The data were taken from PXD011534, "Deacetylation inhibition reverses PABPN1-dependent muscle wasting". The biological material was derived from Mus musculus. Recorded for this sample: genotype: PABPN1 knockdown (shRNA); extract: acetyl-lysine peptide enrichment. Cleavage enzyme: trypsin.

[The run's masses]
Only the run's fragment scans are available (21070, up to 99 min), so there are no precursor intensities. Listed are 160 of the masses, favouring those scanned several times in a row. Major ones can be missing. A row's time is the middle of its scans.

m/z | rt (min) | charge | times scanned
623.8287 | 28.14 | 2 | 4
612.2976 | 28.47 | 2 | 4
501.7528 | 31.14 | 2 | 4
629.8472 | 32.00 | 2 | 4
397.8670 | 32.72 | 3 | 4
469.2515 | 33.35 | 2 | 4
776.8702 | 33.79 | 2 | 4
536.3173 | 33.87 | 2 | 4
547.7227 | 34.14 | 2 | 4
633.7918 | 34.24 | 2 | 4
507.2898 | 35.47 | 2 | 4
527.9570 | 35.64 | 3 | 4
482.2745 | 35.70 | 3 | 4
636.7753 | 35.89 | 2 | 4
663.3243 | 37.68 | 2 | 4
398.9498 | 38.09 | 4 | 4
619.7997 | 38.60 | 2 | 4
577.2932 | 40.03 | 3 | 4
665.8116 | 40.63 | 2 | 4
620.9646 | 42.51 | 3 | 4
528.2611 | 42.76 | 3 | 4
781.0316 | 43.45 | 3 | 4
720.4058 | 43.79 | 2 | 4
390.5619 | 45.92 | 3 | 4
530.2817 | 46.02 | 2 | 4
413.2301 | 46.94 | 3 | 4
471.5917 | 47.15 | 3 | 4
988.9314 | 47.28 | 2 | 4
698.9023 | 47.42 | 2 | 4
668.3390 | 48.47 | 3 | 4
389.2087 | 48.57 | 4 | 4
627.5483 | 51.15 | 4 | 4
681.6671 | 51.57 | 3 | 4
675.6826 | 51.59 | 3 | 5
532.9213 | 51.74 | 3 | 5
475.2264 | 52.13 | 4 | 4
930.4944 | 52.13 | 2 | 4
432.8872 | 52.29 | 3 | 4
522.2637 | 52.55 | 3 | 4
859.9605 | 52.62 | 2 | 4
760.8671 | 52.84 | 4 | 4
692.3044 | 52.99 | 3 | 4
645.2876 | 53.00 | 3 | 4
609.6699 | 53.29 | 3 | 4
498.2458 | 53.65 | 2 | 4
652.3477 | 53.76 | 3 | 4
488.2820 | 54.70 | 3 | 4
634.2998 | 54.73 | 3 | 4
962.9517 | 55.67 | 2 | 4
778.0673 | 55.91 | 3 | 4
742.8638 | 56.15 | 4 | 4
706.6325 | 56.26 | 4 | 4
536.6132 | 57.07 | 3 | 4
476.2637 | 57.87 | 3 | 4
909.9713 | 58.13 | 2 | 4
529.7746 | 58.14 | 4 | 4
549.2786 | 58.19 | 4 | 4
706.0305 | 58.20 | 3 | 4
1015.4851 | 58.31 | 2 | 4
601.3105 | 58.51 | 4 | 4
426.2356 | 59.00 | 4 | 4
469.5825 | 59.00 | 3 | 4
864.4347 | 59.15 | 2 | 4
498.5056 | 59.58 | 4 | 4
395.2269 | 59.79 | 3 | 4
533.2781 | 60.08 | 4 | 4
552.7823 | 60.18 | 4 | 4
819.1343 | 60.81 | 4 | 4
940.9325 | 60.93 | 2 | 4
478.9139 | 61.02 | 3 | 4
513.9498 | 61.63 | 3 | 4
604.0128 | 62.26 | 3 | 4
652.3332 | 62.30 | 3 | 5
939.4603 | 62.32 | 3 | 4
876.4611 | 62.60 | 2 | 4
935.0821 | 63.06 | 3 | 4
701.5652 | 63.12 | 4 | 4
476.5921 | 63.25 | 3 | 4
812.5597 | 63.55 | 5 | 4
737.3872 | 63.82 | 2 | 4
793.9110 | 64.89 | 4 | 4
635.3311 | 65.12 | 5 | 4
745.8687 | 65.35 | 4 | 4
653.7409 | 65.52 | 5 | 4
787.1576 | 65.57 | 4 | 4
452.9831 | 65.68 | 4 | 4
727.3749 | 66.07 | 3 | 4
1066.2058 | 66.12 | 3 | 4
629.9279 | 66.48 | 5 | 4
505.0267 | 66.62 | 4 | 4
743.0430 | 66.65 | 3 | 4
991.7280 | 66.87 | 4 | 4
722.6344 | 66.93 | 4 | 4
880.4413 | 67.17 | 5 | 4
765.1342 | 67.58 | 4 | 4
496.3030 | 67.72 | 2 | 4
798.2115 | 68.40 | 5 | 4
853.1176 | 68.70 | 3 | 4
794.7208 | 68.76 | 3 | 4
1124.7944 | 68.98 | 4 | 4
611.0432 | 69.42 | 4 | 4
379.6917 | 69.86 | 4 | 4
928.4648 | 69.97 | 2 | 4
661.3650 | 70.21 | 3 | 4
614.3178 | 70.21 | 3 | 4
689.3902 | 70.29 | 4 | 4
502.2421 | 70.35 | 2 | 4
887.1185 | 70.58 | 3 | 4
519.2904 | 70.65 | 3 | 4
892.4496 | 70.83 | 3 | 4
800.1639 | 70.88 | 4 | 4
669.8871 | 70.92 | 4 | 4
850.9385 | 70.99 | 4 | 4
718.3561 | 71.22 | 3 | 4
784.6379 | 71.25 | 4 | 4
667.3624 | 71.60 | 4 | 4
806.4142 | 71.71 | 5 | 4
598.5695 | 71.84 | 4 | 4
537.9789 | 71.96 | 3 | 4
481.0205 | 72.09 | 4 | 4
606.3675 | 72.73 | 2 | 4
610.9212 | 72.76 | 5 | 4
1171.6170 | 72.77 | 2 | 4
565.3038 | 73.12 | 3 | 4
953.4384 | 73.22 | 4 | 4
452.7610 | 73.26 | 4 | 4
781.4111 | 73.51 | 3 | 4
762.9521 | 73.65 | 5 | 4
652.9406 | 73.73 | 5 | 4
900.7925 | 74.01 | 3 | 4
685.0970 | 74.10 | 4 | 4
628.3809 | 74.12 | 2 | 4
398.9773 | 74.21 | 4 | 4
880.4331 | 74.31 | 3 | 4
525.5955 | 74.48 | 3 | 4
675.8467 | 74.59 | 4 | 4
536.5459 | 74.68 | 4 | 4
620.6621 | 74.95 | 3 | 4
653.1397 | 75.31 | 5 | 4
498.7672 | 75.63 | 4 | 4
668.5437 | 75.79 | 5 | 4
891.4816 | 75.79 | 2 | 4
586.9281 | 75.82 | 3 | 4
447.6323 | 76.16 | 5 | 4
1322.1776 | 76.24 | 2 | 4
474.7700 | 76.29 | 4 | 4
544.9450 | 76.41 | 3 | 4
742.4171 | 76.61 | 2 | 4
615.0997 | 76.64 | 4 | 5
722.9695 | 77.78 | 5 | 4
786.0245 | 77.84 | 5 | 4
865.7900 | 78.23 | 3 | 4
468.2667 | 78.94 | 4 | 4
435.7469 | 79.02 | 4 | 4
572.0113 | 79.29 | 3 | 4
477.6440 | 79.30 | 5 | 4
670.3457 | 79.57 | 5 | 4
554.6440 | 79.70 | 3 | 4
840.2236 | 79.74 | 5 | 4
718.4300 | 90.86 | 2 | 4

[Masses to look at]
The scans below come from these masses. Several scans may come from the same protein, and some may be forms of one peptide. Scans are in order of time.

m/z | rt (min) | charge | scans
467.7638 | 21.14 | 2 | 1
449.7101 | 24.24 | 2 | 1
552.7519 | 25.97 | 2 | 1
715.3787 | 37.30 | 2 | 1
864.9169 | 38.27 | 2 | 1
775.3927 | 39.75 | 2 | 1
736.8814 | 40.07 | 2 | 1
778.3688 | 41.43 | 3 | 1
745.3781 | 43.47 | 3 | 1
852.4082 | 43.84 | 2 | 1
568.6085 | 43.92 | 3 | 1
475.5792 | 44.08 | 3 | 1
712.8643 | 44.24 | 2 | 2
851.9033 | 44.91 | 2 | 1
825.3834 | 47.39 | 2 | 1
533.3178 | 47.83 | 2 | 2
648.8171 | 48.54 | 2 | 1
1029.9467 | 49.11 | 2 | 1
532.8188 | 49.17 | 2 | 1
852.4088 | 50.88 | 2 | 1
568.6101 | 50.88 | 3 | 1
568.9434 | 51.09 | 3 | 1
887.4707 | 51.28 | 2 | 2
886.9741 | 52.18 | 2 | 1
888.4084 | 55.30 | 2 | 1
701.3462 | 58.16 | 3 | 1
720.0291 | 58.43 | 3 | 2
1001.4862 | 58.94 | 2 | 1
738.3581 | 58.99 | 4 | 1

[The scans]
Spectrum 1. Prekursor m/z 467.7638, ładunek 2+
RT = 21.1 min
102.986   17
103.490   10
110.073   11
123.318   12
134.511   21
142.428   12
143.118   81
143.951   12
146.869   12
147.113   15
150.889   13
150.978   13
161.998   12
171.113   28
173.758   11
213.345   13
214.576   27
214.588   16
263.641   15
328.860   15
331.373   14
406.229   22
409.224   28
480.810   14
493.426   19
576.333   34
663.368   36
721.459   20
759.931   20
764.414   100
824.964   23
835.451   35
Peaks accounted for:
- 147.113: y1 +K
- 406.229: y4 +TSA
- 576.333: y5 +K(+42.01)
- 663.368: y6 +S
- 764.414: y7 +T
- 835.451: y8 +A
- 171.113: b2 +VA
- 409.224: y8-H2O²⁺
- 143.118: a2
Interpretation: VATSK(+42.01)TSAK
Assignment confidence: 0.98
Competing matches: n/a

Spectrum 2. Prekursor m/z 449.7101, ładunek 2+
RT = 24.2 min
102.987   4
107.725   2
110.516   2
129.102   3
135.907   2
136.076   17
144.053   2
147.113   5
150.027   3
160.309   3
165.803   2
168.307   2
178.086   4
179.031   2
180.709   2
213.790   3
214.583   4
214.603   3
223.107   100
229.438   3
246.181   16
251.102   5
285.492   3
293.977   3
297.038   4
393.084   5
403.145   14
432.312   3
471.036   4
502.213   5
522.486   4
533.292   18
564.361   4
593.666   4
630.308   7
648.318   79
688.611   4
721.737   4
Peaks accounted for:
- 147.113: y1 +K
- 246.181: y2 +V
- 533.292: y5 +TGE
- 648.318: y6 +D
- 251.102: b2 +SY
- 129.102: y1-H2O
- 630.308: y6-H2O
- 223.107: a2
- 403.145: int. DTGE
- 136.076: imm Y
Interpretation: SYDTGEVK
Assignment confidence: 0.90
Competing matches: n/a

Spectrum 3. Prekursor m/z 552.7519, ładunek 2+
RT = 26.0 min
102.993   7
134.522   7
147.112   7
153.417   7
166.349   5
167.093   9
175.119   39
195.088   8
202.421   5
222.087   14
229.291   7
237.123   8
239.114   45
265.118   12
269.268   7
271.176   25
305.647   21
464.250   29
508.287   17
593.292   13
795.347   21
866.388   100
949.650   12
Peaks accounted for:
- 147.112: y1 +K
- 464.250: y4 +GPY
- 593.292: y5 +E
- 795.347: y7 +SD
- 866.388: y8 +A
- 239.114: b2 +TH
Interpretation: THASDEGPYK
Assignment confidence: 0.99
Competing matches: n/a

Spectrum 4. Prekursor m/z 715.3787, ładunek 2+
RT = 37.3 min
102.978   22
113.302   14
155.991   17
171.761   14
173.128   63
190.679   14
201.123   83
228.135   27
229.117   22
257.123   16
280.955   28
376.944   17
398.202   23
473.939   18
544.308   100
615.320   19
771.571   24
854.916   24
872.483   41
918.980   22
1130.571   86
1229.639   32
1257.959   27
Peaks accounted for:
- 544.308: y5
- 872.483: y8 +SQL
- 1130.571: y10 +EE
- 1229.639: y11 +V
- 615.320: y11²⁺
- 201.123: b2 +SL
- 173.128: a2
- 229.117: int. VE
- 398.202: int. PDGK
Interpretation: SLVEESQLPDGKK
Assignment confidence: 0.90
Competing matches: n/a

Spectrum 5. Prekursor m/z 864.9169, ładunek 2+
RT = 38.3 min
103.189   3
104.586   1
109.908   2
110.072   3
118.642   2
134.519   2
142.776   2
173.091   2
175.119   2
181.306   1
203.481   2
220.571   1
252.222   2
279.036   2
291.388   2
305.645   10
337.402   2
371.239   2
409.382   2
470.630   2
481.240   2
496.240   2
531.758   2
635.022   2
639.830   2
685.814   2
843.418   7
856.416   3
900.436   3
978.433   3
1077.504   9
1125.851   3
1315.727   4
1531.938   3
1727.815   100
Peaks accounted for:
- 175.119: y1 +R
- 978.433: y8
- 1077.504: y9 +V
- 481.240: b4
- 110.072: imm H
Interpretation: ITHEK(+42.01)VSEESEELR isolated at M+1
Assignment confidence: 0.70
Competing matches: n/a

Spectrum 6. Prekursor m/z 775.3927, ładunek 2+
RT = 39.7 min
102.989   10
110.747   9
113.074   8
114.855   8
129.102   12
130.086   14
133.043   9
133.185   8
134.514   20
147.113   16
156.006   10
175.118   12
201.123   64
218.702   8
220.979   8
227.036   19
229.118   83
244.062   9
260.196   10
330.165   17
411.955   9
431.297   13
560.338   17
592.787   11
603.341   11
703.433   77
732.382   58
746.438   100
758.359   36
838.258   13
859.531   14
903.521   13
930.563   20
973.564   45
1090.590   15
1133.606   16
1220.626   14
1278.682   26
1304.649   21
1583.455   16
Peaks accounted for:
- 147.113: y1 +K
- 260.196: y2 +I
- 431.297: y3 +K(+43.01)
- 560.338: y4 +E
- 746.438: y6 +SV
- 859.531: y7 +L
- 973.564: y8 +N
- 1133.606: y9 +C(+57.02)
- 1220.626: y10 +S
- 229.118: b2 +VE
- 330.165: b3 +T
- 129.102: y1-H2O
- 130.086: y1-NH3
- 1304.649: y11-NH3
- 201.123: a2
- 133.043: imm C(cam)
Interpretation: VETSC(+57.02)NLSVEK(+43.01)IK
Assignment confidence: 0.90
Competing matches: n/a

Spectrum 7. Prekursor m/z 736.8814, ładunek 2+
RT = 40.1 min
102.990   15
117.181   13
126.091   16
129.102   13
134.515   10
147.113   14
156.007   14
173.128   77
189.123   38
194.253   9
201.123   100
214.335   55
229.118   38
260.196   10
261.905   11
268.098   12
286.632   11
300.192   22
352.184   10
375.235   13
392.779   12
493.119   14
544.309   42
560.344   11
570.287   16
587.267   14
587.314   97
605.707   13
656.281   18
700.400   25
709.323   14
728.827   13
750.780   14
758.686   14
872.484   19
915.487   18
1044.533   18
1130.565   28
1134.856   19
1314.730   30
Against scan 4, the neutral mass is about 43.01 Da heavier. Shared peaks include that scan's b2. Moved by the same mass: scan 4's y5 to 587.314, y8 to 915.487.
Peaks accounted for:
- 147.113: y1 +K
- 375.235: y3 +GK(+43.01)
- 587.314: y5 +PD
- 700.400: y6 +L
- 915.487: y8 +SQ
- 1044.533: y9 +E
- 201.123: b2 +SL
- 300.192: b3 +V
- 129.102: y1-H2O
- 570.287: y5-NH3
- 173.128: a2
- 229.118: int. VE
Interpretation: SLVEESQLPDGK(+43.01)K
Assignment confidence: 0.90
Competing matches: n/a

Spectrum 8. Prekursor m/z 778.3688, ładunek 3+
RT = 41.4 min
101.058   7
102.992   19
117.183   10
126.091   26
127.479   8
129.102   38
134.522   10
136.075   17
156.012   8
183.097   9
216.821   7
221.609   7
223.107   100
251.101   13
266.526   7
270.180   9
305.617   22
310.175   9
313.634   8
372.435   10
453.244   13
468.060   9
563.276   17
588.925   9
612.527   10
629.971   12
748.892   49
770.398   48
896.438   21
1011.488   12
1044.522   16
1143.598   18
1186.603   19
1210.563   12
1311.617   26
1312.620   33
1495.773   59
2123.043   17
Peaks accounted for:
- 896.438: y8
- 1210.563: y11 +AEN
- 1311.617: y12 +T
- 251.101: b2 +SY
- 129.102: y1-H2O
- 223.107: a2
- 126.091: imm K(ac)-NH3
- 136.075: imm Y
- 1312.620: y12 13C
Interpretation: SYDTGEVK(+42.01)VTAENPEGVTEHK isolated at M+1
Assignment confidence: 0.60
Competing matches: n/a

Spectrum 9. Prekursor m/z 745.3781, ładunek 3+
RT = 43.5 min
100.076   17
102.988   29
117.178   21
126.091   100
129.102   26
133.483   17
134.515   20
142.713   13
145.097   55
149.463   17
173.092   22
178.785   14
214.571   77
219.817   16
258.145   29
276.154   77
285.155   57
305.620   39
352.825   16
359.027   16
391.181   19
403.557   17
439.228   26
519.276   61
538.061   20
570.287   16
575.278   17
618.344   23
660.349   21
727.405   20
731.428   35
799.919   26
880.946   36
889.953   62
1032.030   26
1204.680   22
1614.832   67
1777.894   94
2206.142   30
Peaks accounted for:
- 276.154: y2 +EK
- 391.181: y3 +D
- 519.276: y4 +K
- 618.344: y5 +V
- 731.428: y6 +I
- 1204.680: y11
- 1614.832: y15
- 1777.894: y16 +Y
- 173.092: b2 +AT
- 129.102: y1-H2O
- 258.145: y2-H2O
- 439.228: b4-H2O
- 145.097: a2
- 285.155: int. NK(+42.01)
- 126.091: imm K(ac)-NH3
Interpretation: ATNK(+42.01)YGTDHTSATLIVKDEK
Assignment confidence: 0.90
Competing matches: n/a

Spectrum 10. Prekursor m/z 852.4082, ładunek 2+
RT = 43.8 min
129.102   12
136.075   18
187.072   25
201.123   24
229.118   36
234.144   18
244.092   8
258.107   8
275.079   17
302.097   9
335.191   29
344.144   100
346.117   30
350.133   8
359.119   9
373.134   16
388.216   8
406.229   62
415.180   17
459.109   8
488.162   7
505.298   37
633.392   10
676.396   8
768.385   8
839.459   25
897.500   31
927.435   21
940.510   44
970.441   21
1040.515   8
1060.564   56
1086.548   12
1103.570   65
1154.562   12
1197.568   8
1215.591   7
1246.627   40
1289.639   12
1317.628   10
Peaks accounted for:
- 234.144: y2 +SK
- 335.191: y3 +T
- 406.229: y4 +A
- 505.298: y5 +V
- 676.396: y6 +K(+43.01)
- 839.459: y7 +Y
- 940.510: y8 +T
- 1103.570: y9 +Y
- 1289.639: y11 +GE
- 229.118: b2 +LD
- 344.144: b3 +D
- 415.180: b4 +A
- 129.102: y1-H2O
- 388.216: y4-H2O
- 1086.548: y9-NH3
- 1215.591: y10-NH3
- 201.123: a2
- 187.072: int. DA
- 244.092: int. DAG
- 258.107: int. AGE
- 302.097: int. DDA
- 350.133: int. GEY
- 359.119: int. DDAG
- 373.134: int. DAGE
- 136.075: imm Y
Interpretation: LDDAGEYTYK(+43.01)VATSK
Assignment confidence: 0.90
Competing matches: n/a

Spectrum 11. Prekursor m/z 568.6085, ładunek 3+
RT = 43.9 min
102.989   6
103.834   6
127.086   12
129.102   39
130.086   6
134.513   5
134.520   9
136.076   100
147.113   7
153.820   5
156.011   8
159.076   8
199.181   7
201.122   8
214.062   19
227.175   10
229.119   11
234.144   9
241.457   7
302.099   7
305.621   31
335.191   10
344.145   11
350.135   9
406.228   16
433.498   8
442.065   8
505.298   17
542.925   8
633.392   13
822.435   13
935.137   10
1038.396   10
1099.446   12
Peaks accounted for:
- 147.113: y1 +K
- 234.144: y2 +S
- 335.191: y3 +T
- 406.228: y4 +A
- 505.298: y5 +V
- 229.119: b2 +LD
- 344.145: b3 +D
- 129.102: y1-H2O
- 130.086: y1-NH3
- 201.122: a2
- 302.099: int. DDA
- 350.135: int. GEY
- 136.076: imm Y
Interpretation: LDDAGEYTYK(+42.01)VATSK isolated at M+1
Assignment confidence: 0.99
Competing matches: n/a

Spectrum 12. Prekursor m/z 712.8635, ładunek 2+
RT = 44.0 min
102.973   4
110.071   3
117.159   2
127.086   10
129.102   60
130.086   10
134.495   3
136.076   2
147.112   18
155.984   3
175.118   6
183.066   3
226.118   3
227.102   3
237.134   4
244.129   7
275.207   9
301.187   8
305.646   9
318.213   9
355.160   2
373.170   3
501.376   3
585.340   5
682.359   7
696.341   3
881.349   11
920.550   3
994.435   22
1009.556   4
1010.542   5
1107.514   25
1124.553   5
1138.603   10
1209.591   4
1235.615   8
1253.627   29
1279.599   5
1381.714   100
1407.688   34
Peaks accounted for:
- 147.112: y1 +K
- 244.129: b2 +KD
- 373.170: b3 +E
- 881.349: b7
- 994.435: b8 +L
- 1107.514: b9 +L
- 129.102: y1-H2O
- 130.086: y1-NH3
- 226.118: b2-H2O
- 227.102: b2-NH3
- 355.160: b3-H2O
- 136.076: imm Y
Interpretation: KDESYEELLK(+42.01)K isolated at M+1
Assignment confidence: 0.85
Competing matches: n/a

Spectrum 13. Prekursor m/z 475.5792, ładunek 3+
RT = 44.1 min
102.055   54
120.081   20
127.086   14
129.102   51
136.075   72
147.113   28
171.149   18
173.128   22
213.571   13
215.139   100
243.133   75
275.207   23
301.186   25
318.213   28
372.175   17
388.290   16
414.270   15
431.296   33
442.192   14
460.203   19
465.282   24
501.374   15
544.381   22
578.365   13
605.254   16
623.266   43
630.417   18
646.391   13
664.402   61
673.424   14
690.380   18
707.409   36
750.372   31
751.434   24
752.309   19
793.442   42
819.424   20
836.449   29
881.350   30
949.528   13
Peaks accounted for:
- 147.113: y1 +K
- 318.213: y2 +K(+43.01)
- 431.296: y3 +L
- 544.381: y4 +L
- 673.424: y5 +E
- 460.203: b4
- 623.266: b5 +Y
- 752.309: b6 +E
- 881.350: b7 +E
- 129.102: y1-H2O
- 301.186: y2-NH3
- 414.270: y3-NH3
- 442.192: b4-H2O
- 605.254: b5-H2O
- 372.175: int. EEL
- 102.055: imm E
- 136.075: imm Y
Interpretation: KDESYEELLK(+43.01)K
Assignment confidence: 0.90
Competing matches: n/a

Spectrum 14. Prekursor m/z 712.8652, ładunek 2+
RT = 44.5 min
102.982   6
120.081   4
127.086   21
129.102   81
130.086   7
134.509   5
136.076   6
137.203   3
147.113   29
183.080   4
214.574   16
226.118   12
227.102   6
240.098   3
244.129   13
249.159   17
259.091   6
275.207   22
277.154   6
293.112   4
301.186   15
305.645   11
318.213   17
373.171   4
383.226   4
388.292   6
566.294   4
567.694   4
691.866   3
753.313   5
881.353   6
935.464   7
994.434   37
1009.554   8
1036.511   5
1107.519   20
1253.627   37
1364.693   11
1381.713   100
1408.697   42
Peaks accounted for:
- 147.113: y1 +K
- 244.129: b2 +KD
- 373.171: b3 +E
- 881.353: b7
- 994.434: b8 +L
- 1107.519: b9 +L
- 129.102: y1-H2O
- 130.086: y1-NH3
- 226.118: b2-H2O
- 227.102: b2-NH3
- 136.076: imm Y
Interpretation: KDESYEELLK(+42.01)K isolated at M+1
Assignment confidence: 0.98
Competing matches: n/a

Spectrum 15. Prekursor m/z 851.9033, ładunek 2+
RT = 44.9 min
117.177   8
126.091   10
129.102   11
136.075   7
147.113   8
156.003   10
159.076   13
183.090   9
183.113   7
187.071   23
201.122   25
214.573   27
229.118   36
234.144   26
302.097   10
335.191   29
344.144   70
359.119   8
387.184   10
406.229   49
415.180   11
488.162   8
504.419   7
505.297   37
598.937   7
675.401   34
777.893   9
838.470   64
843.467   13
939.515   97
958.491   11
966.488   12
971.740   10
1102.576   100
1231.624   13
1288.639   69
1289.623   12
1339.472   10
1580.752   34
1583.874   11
Compared with scan 10, this peptide measures about 1.01 Da lighter. The peaks in common include scan 10's b2, b3, b4, y2, y3, y4 and y5. Shifted by that mass: that scan's y6 to 675.401, y8 to 939.515, y9 to 1102.576, y11 to 1288.639.
Peaks accounted for:
- 147.113: y1 +K
- 234.144: y2 +S
- 335.191: y3 +T
- 406.229: y4 +A
- 505.297: y5 +V
- 675.401: y6 +K(+42.01)
- 838.470: y7 +Y
- 939.515: y8 +T
- 1102.576: y9 +Y
- 1231.624: y10 +E
- 1288.639: y11 +G
- 229.118: b2 +LD
- 344.144: b3 +D
- 415.180: b4 +A
- 129.102: y1-H2O
- 201.122: a2
- 387.184: a4
- 159.076: int. DA-CO
- 187.071: int. DA
- 302.097: int. DDA
- 359.119: int. DDAG
- 126.091: imm K(ac)-NH3
- 136.075: imm Y
Interpretation: LDDAGEYTYK(+42.01)VATSK
Assignment confidence: 0.90
Competing matches: n/a

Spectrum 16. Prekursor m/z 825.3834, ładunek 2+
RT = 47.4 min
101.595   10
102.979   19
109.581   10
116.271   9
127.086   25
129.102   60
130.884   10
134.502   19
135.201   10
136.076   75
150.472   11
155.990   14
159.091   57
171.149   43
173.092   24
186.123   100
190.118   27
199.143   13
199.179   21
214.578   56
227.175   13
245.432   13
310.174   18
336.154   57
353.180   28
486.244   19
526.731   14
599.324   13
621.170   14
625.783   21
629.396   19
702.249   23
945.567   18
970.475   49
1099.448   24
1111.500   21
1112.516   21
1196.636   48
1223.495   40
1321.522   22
Peaks accounted for:
- 310.174: y2 +YK
- 1223.495: y9
- 199.143: b2 +VV
- 129.102: y1-H2O
- 171.149: a2
- 136.076: imm Y
- 159.091: imm W
Interpretation: VVGK(+42.01)PDPEC(+57.02)EWYK isolated at M+1
Assignment confidence: 0.40
Competing matches: n/a

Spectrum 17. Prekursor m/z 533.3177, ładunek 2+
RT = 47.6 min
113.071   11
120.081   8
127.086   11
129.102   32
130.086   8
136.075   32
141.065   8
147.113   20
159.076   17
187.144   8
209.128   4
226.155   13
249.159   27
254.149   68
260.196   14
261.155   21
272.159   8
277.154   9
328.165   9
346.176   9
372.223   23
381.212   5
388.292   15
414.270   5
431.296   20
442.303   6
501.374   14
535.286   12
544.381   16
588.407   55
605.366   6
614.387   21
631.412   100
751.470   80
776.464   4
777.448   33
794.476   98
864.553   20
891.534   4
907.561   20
Peaks accounted for:
- 147.113: y1 +K
- 260.196: y2 +I
- 431.296: y3 +K(+43.01)
- 544.381: y4 +L
- 631.412: y5 +S
- 794.476: y6 +Y
- 907.561: y7 +L
- 159.076: b2 +GT
- 272.159: b3 +L
- 129.102: y1-H2O
- 130.086: y1-NH3
- 414.270: y3-NH3
- 614.387: y5-NH3
- 776.464: y6-H2O
- 777.448: y6-NH3
- 141.065: b2-H2O
- 254.149: b3-H2O
- 249.159: int. LY-CO
- 277.154: int. LY
- 372.223: int. SLK(+43.01)
- 535.286: int. YSLK(+43.01)
- 136.075: imm Y
Interpretation: GTLYSLK(+43.01)IK
Assignment confidence: 0.90
Competing matches: n/a

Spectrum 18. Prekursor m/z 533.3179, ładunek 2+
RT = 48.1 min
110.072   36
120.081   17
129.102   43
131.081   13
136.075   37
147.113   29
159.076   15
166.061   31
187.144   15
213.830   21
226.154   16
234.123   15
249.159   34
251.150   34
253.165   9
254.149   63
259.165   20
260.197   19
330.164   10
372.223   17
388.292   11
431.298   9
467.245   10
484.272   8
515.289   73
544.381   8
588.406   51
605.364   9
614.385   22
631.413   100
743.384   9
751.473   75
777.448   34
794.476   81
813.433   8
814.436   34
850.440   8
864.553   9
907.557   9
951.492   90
Same precursor as scan 17 and at about the same time. The peaks in common include that scan's b2, y1, y2, y3, y4, y5, y6 and y7.
Peaks accounted for:
- 147.113: y1 +K
- 260.197: y2 +I
- 431.298: y3 +K(+43.01)
- 544.381: y4 +L
- 631.413: y5 +S
- 794.476: y6 +Y
- 907.557: y7 +L
- 159.076: b2 +GT
- 129.102: y1-H2O
- 614.385: y5-NH3
- 777.448: y6-NH3
- 254.149: b3-H2O
- 131.081: a2
- 372.223: int. SLK(+43.01)
- 136.075: imm Y
Interpretation: GTLYSLK(+43.01)IK
Assignment confidence: 0.90
Competing matches: n/a

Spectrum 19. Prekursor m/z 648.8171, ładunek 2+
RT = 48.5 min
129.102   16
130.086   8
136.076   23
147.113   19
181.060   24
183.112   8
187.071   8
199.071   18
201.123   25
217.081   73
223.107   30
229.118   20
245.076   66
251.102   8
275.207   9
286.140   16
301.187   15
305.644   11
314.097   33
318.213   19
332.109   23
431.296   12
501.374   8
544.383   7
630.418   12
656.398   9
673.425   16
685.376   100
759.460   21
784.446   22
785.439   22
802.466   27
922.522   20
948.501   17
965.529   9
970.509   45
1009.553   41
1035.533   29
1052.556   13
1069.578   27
Relative to scan 13, the neutral mass is about 128.10 Da lighter. Shared peaks include that scan's y1, y2, y3, y4 and y5. Shifted by that mass: scan 13's b4 to 332.109 (b3 here).
Peaks accounted for:
- 147.113: y1 +K
- 318.213: y2 +K(+43.01)
- 431.296: y3 +L
- 544.383: y4 +L
- 673.425: y5 +E
- 802.466: y6 +E
- 965.529: y7 +Y
- 1052.556: y8 +S
- 245.076: b2 +DE
- 332.109: b3 +S
- 129.102: y1-H2O
- 130.086: y1-NH3
- 301.187: y2-NH3
- 656.398: y5-NH3
- 785.439: y6-NH3
- 948.501: y7-NH3
- 1035.533: y8-NH3
- 314.097: b3-H2O
- 217.081: a2
- 223.107: int. SY-CO
- 251.102: int. SY
- 136.076: imm Y
Interpretation: DESYEELLK(+43.01)K
Assignment confidence: 0.90
Competing matches: n/a

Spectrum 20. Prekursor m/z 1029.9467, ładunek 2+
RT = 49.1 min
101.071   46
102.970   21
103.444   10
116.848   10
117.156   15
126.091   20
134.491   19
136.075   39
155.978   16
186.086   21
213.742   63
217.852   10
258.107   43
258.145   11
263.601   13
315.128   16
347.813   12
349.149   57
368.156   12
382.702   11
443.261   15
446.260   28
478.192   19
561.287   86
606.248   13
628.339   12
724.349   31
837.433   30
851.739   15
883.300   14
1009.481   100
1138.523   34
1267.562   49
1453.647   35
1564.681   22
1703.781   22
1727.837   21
Peaks accounted for:
- 446.260: y3 +K(+42.01)EK
- 561.287: y4 +D
- 724.349: y5 +Y
- 837.433: y6 +L
- 1009.481: y8 +GD
- 1138.523: y9 +E
- 1267.562: y10 +E
- 1453.647: y11 +W
- 349.149: b3 +YGQ
- 478.192: b4 +E
- 606.248: b5 +Q
- 258.145: y2-H2O
- 1564.681: y12-NH3
- 186.086: int. GQ
- 258.107: int. QE
- 315.128: int. GQE
- 101.071: imm Q
- 126.091: imm K(ac)-NH3
- 136.075: imm Y
Interpretation: YGQEQWEEGDLYDK(+42.01)EK
Assignment confidence: 0.99
Competing matches: n/a

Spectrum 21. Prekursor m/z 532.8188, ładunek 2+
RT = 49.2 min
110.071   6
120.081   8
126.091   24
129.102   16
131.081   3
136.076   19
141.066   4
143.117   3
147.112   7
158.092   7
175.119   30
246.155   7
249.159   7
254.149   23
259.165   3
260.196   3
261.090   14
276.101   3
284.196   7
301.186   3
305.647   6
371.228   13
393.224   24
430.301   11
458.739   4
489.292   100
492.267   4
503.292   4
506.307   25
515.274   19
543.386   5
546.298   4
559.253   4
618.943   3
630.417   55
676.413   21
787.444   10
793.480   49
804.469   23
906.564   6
Against scan 17, the neutral mass is about 1.00 Da lighter. The peaks in common include that scan's y1 and y2. Moved by the same mass: that scan's y3 to 430.301, y4 to 543.386, y5 to 630.417, y6 to 793.480, y7 to 906.564.
Peaks accounted for:
- 147.112: y1 +K
- 260.196: y2 +I
- 430.301: y3 +K(+42.01)
- 543.386: y4 +L
- 630.417: y5 +S
- 793.480: y6 +Y
- 906.564: y7 +L
- 129.102: y1-H2O
- 141.066: b2-H2O
- 254.149: b3-H2O
- 131.081: a2
- 371.228: int. SLK(+42.01)
- 126.091: imm K(ac)-NH3
- 136.076: imm Y
- 143.117: imm K(ac)
Interpretation: GTLYSLK(+42.01)IK
Assignment confidence: 0.99
Competing matches: n/a

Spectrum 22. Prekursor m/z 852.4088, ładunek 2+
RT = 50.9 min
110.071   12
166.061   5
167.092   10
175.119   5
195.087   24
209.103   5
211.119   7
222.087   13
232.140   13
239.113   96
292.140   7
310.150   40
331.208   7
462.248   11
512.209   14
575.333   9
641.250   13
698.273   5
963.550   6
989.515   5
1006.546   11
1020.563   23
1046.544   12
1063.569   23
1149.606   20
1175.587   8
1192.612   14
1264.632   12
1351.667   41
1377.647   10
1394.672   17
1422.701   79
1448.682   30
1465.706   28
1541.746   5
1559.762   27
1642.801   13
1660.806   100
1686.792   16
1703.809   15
Compared with scan 3, the neutral mass is about 599.31 Da heavier. The peaks in common include that scan's b2. Shifted by that mass: scan 3's y4 to 1063.569 (y9 here), y5 to 1192.612 (y10 here), y7 to 1394.672 (y12 here), y8 to 1465.706 (y13 here).
Peaks accounted for:
- 175.119: y1 +R
- 232.140: y2 +G
- 331.208: y3 +V
- 462.248: y4 +M
- 575.333: y5 +L
- 1006.546: y8 +PYK(+43.01)
- 1063.569: y9 +G
- 1192.612: y10 +E
- 1394.672: y12 +SD
- 1465.706: y13 +A
- 239.113: b2 +TH
- 310.150: b3 +A
- 512.209: b5 +SD
- 641.250: b6 +E
- 698.273: b7 +G
- 989.515: y8-NH3
- 1046.544: y9-NH3
- 1175.587: y10-NH3
- 1377.647: y12-NH3
- 1448.682: y13-NH3
- 292.140: b3-H2O
- 211.119: a2
- 1703.809: p
- 209.103: int. HA
- 110.071: imm H
Interpretation: THASDEGPYK(+43.01)LMVGR
Assignment confidence: 0.75
Competing matches: n/a

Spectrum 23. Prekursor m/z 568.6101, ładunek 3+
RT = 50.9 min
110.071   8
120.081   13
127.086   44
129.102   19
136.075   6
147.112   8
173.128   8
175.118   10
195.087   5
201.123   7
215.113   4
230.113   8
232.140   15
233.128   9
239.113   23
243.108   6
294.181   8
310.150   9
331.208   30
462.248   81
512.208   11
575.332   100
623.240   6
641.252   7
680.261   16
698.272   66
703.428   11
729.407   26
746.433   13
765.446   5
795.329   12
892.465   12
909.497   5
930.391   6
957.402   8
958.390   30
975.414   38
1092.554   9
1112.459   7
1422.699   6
Peaks accounted for:
- 175.118: y1 +R
- 232.140: y2 +G
- 331.208: y3 +V
- 462.248: y4 +M
- 575.332: y5 +L
- 239.113: b2 +TH
- 310.150: b3 +A
- 512.208: b5 +SD
- 641.252: b6 +E
- 698.272: b7 +G
- 795.329: b8 +P
- 958.390: b9 +Y
- 215.113: y2-NH3
- 623.240: b6-H2O
- 680.261: b7-H2O
- 930.391: a9
- 110.071: imm H
- 136.075: imm Y
Interpretation: THASDEGPYK(+42.01)LMVGR isolated at M+1
Assignment confidence: 0.99
Competing matches: n/a

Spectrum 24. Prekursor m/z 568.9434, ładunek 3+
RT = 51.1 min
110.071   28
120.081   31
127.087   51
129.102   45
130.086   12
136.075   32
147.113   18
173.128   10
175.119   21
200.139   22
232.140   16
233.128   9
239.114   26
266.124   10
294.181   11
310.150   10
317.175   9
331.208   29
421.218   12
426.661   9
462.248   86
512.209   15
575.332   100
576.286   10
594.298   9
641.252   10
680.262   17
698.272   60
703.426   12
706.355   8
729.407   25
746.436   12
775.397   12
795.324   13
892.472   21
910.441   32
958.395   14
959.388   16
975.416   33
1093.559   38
Peaks accounted for:
- 175.119: y1 +R
- 232.140: y2 +G
- 331.208: y3 +V
- 462.248: y4 +M
- 575.332: y5 +L
- 239.114: b2 +TH
- 310.150: b3 +A
- 512.209: b5 +SD
- 641.252: b6 +E
- 698.272: b7 +G
- 795.324: b8 +P
- 958.395: b9 +Y
- 680.262: b7-H2O
- 110.071: imm H
- 136.075: imm Y
Interpretation: THASDEGPYK(+42.01)LMVGR isolated at M+2
Assignment confidence: 0.99
Competing matches: n/a

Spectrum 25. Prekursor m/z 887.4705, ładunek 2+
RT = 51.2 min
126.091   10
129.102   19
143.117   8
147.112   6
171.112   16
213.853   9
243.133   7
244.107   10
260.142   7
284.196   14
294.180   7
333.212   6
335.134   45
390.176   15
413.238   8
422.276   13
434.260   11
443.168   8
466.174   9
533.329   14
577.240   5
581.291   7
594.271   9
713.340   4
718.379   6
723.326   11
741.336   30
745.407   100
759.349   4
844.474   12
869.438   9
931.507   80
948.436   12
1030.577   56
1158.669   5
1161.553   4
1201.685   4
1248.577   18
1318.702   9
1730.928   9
Peaks accounted for:
- 147.112: y1 +K
- 333.212: y3 +SV
- 434.260: y4 +T
- 533.329: y5 +V
- 745.407: y7 +PD
- 844.474: y8 +V
- 931.507: y9 +S
- 1030.577: y10 +V
- 1201.685: y11 +K(+43.01)
- 171.112: b2 +AV
- 284.196: b3 +L
- 413.238: b4 +E
- 129.102: y1-H2O
- 143.117: a2
- 243.133: int. LE
Interpretation: AVLEC(+57.02)K(+43.01)VSVPDVTSVK
Assignment confidence: 0.90
Competing matches: n/a

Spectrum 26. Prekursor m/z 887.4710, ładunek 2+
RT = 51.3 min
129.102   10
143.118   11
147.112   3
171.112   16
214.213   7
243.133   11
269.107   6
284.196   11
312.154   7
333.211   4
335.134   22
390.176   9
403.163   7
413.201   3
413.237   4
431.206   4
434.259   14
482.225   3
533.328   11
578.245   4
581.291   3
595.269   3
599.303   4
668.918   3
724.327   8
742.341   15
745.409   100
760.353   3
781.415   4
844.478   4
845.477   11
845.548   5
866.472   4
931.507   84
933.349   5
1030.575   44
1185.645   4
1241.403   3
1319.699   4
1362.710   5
Peaks accounted for:
- 147.112: y1 +K
- 333.211: y3 +SV
- 434.259: y4 +T
- 533.328: y5 +V
- 745.409: y7 +PD
- 844.478: y8 +V
- 931.507: y9 +S
- 1030.575: y10 +V
- 171.112: b2 +AV
- 284.196: b3 +L
- 413.237: b4 +E
- 129.102: y1-H2O
- 143.118: a2
- 243.133: int. LE
- 312.154: int. VPD
- 403.163: int. LEC(+57.02)
- 413.201: int. PDVT
- 599.303: int. PDVTSV
- 845.477: y8 13C
Interpretation: AVLEC(+57.02)K(+42.01)VSVPDVTSVK isolated at M+1
Assignment confidence: 0.99
Competing matches: n/a

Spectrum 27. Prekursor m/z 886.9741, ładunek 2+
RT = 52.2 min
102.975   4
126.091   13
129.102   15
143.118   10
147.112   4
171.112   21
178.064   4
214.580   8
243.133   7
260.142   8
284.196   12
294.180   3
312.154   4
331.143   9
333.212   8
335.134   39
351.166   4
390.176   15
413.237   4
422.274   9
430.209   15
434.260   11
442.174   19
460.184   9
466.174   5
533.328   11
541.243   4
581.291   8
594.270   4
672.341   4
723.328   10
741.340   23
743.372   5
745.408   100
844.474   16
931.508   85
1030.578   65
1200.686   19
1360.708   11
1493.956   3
Against scan 25, this peptide measures about 0.99 Da lighter. Recurring here: scan 25's y1, y3, y4, y5, y7, y8, y9 and y10. Moved by the same mass: scan 25's y11 to 1200.686.
Peaks accounted for:
- 147.112: y1 +K
- 333.212: y3 +SV
- 434.260: y4 +T
- 533.328: y5 +V
- 745.408: y7 +PD
- 844.474: y8 +V
- 931.508: y9 +S
- 1030.578: y10 +V
- 1200.686: y11 +K(+42.01)
- 1360.708: y12 +C(+57.02)
- 171.112: b2 +AV
- 284.196: b3 +L
- 413.237: b4 +E
- 743.372: b6 +C(+57.02)K(+42.01)
- 129.102: y1-H2O
- 672.341: y12-NH3²⁺
- 143.118: a2
- 243.133: int. LE
- 312.154: int. VPD
- 331.143: int. C(+57.02)K(+42.01)
- 430.209: int. C(+57.02)K(+42.01)V
- 442.174: int. EC(+57.02)K(+42.01)-H2O
- 460.184: int. EC(+57.02)K(+42.01)
- 126.091: imm K(ac)-NH3
Interpretation: AVLEC(+57.02)K(+42.01)VSVPDVTSVK
Assignment confidence: 0.99
Competing matches: n/a

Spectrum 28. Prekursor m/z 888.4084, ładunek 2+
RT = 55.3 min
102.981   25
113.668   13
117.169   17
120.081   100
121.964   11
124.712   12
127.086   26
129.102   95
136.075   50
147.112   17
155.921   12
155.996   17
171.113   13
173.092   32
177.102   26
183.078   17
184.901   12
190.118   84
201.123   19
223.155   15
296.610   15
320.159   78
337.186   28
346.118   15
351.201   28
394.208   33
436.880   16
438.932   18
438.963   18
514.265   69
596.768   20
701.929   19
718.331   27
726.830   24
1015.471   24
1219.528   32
Peaks accounted for:
- 147.112: y1 +K
- 351.201: y3 +GF
- 514.265: y4 +Y
- 1015.471: y9
- 129.102: y1-H2O
- 320.159: int. VYG
- 346.118: int. NC(+57.02)A
- 120.081: imm F
- 136.075: imm Y
Interpretation: IK(+42.01)NC(+57.02)AMADESVYGFK isolated at M+1
Assignment confidence: 0.70
Competing matches: n/a

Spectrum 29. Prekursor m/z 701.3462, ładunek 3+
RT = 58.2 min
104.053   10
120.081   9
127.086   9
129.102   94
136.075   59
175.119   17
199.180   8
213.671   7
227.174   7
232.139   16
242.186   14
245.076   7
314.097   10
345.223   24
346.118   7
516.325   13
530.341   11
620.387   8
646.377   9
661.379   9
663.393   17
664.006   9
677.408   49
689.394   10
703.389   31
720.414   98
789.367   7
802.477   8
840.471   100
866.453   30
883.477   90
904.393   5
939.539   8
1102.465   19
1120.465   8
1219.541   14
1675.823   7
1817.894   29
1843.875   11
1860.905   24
Peaks accounted for:
- 175.119: y1 +R
- 232.139: y2 +G
- 345.223: y3 +L
- 516.325: y4 +K(+43.01)
- 663.393: y5 +F
- 720.414: y6 +G
- 883.477: y7 +Y
- 242.186: b2 +IK
- 789.367: b7
- 904.393: b8 +D
- 1120.465: b10 +ES
- 1219.541: b11 +V
- 703.389: y6-NH3
- 866.453: y7-NH3
- 1102.465: b10-H2O
- 245.076: int. DE
- 346.118: int. NC(+57.02)A
- 104.053: imm M
- 120.081: imm F
- 136.075: imm Y
Interpretation: IKNC(+57.02)AMADESVYGFK(+43.01)LGR
Assignment confidence: 0.90
Competing matches: n/a

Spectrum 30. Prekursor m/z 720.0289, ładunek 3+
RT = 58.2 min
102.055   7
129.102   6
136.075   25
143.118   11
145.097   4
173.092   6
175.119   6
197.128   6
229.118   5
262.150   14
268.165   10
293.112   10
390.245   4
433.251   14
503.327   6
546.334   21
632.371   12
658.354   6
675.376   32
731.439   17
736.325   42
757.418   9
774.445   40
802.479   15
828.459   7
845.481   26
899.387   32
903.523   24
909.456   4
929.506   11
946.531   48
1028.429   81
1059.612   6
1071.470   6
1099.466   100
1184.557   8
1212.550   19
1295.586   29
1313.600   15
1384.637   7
Peaks accounted for:
- 175.119: y1 +R
- 262.150: y2 +S
- 433.251: y3 +K(+43.01)
- 546.334: y4 +L
- 675.376: y5 +E
- 774.445: y6 +V
- 845.481: y7 +A
- 946.531: y8 +T
- 1059.612: y9 +I
- 736.325: b6
- 899.387: b7 +Y
- 1028.429: b8 +E
- 1099.466: b9 +A
- 1212.550: b10 +I
- 1313.600: b11 +T
- 1384.637: b12 +A
- 658.354: y5-NH3
- 757.418: y6-NH3
- 828.459: y7-NH3
- 929.506: y8-NH3
- 1295.586: b11-H2O
- 1071.470: a9
- 1184.557: a10
- 145.097: int. TA-CO
- 173.092: int. TA
- 229.118: int. VE
- 293.112: int. YE
- 102.055: imm E
- 136.075: imm Y
Interpretation: RTEEGYYEAITAVELK(+43.01)SR
Assignment confidence: 0.90
Competing matches: n/a

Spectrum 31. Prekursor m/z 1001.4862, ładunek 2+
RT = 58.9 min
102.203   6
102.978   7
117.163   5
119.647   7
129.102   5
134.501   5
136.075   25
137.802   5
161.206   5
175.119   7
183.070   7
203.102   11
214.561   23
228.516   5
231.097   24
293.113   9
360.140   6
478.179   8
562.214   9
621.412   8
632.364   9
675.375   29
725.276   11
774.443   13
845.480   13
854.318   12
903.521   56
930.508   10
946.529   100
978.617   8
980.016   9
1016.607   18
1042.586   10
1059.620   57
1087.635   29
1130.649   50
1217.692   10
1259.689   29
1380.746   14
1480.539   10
Against scan 30, this peptide measures about 156.11 Da lighter. The peaks in common include scan 30's y1, y5, y6, y7, y8 and y9.
Peaks accounted for:
- 175.119: y1 +R
- 675.375: y5
- 774.443: y6 +V
- 845.480: y7 +A
- 946.529: y8 +T
- 1059.620: y9 +I
- 1130.649: y10 +A
- 1259.689: y11 +E
- 231.097: b2 +TE
- 360.140: b3 +E
- 1042.586: y9-NH3
- 562.214: b5-H2O
- 725.276: b6-H2O
- 854.318: b7-H2O
- 203.102: a2
- 293.113: int. YE
- 136.075: imm Y
Interpretation: TEEGYYEAITAVELK(+43.01)SR
Assignment confidence: 0.80
Competing matches: n/a

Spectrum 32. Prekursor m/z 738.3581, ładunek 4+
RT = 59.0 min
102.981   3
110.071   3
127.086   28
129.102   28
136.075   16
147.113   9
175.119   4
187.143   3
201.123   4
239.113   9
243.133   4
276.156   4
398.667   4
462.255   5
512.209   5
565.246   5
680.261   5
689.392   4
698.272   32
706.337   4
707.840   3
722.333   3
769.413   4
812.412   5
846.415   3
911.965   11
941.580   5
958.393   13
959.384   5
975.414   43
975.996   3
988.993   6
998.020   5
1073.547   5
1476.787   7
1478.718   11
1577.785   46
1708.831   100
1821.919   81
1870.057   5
Peaks accounted for:
- 147.113: y1 +K
- 276.156: y2 +E
- 462.255: y4 +SV
- 1478.718: y13
- 1577.785: y14 +V
- 1708.831: y15 +M
- 1821.919: y16 +L
- 239.113: b2 +TH
- 512.209: b5 +ASD
- 698.272: b7 +EG
- 958.393: b9 +PY
- 129.102: y1-H2O
- 846.415: y15-NH3²⁺
- 680.261: b7-H2O
- 201.123: int. LS
- 110.071: imm H
- 136.075: imm Y
Interpretation: THASDEGPYK(+42.01)LMVGRVETSC(+57.02)NLSVEK isolated at M+1
Assignment confidence: 0.90
Competing matches: n/a

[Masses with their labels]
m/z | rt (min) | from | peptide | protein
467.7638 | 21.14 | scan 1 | VATSK(+42.01)TSAK | Ttn
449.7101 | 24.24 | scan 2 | SYDTGEVK | Ttn
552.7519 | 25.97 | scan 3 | THASDEGPYK | Ttn
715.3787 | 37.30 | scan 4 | SLVEESQLPDGKK | Ttn
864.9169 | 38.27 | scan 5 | ITHEK(+42.01)VSEESEELR isolated at M+1 (uncertain) | Ttn, if the peptide is right
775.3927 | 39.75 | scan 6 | VETSC(+57.02)NLSVEK(+43.01)IK | Ttn
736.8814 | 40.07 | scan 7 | SLVEESQLPDGK(+43.01)K | Ttn
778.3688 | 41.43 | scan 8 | SYDTGEVK(+42.01)VTAENPEGVTEHK isolated at M+1 (uncertain) | Ttn, if the peptide is right
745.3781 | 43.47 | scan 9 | ATNK(+42.01)YGTDHTSATLIVKDEK | Ttn
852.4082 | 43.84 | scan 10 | LDDAGEYTYK(+43.01)VATSK | Ttn
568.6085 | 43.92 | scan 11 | LDDAGEYTYK(+42.01)VATSK isolated at M+1 | Ttn
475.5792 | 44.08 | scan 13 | KDESYEELLK(+43.01)K | Ttn
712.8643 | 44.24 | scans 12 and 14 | KDESYEELLK(+42.01)K isolated at M+1 | Ttn
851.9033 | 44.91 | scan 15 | LDDAGEYTYK(+42.01)VATSK | Ttn
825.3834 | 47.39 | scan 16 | VVGK(+42.01)PDPEC(+57.02)EWYK isolated at M+1 (only a guess) | Ttn, if the peptide is right
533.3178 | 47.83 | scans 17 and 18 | GTLYSLK(+43.01)IK | Ttn
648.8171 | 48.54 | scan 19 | DESYEELLK(+43.01)K | Ttn
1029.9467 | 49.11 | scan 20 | YGQEQWEEGDLYDK(+42.01)EK | Ttn
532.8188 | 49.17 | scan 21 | GTLYSLK(+42.01)IK | Ttn
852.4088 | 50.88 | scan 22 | THASDEGPYK(+43.01)LMVGR (uncertain) | Ttn, if the peptide is right
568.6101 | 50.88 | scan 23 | THASDEGPYK(+42.01)LMVGR isolated at M+1 | Ttn
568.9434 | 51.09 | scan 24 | THASDEGPYK(+42.01)LMVGR isolated at M+2 | Ttn
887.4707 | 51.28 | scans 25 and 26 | AVLEC(+57.02)K(+42.01)VSVPDVTSVK isolated at M+1 | Ttn
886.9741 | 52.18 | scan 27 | AVLEC(+57.02)K(+42.01)VSVPDVTSVK | Ttn
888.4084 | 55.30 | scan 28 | IK(+42.01)NC(+57.02)AMADESVYGFK isolated at M+1 (uncertain) | Ttn, if the peptide is right
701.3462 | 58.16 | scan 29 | IKNC(+57.02)AMADESVYGFK(+43.01)LGR | Ttn
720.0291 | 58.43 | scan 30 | RTEEGYYEAITAVELK(+43.01)SR | Ttn
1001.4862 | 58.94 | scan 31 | TEEGYYEAITAVELK(+43.01)SR (uncertain) | Ttn, if the peptide is right
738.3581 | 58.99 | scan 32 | THASDEGPYK(+42.01)LMVGRVETSC(+57.02)NLSVEK isolated at M+1 | Ttn

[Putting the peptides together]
- Scans 1, 2, 3, 4, 6, 7, 9, 10, 11, 12, 13, 14, 15, 17, 18, 19, 20, 21, 23, 24, 25, 26, 27, 29, 30 and 32: 16 peptides of Titin (Ttn, A2ASS6). These scans cover residues 1690-1705, 1785-1817, 1910-1917, 2010-2027, 2029-2039, 2468-2483, 2513-2540, 2689-2707 and 2765-2789 of its 35213 residues. Scans 5, 8, 16, 22, 28 and 31 may belong here too.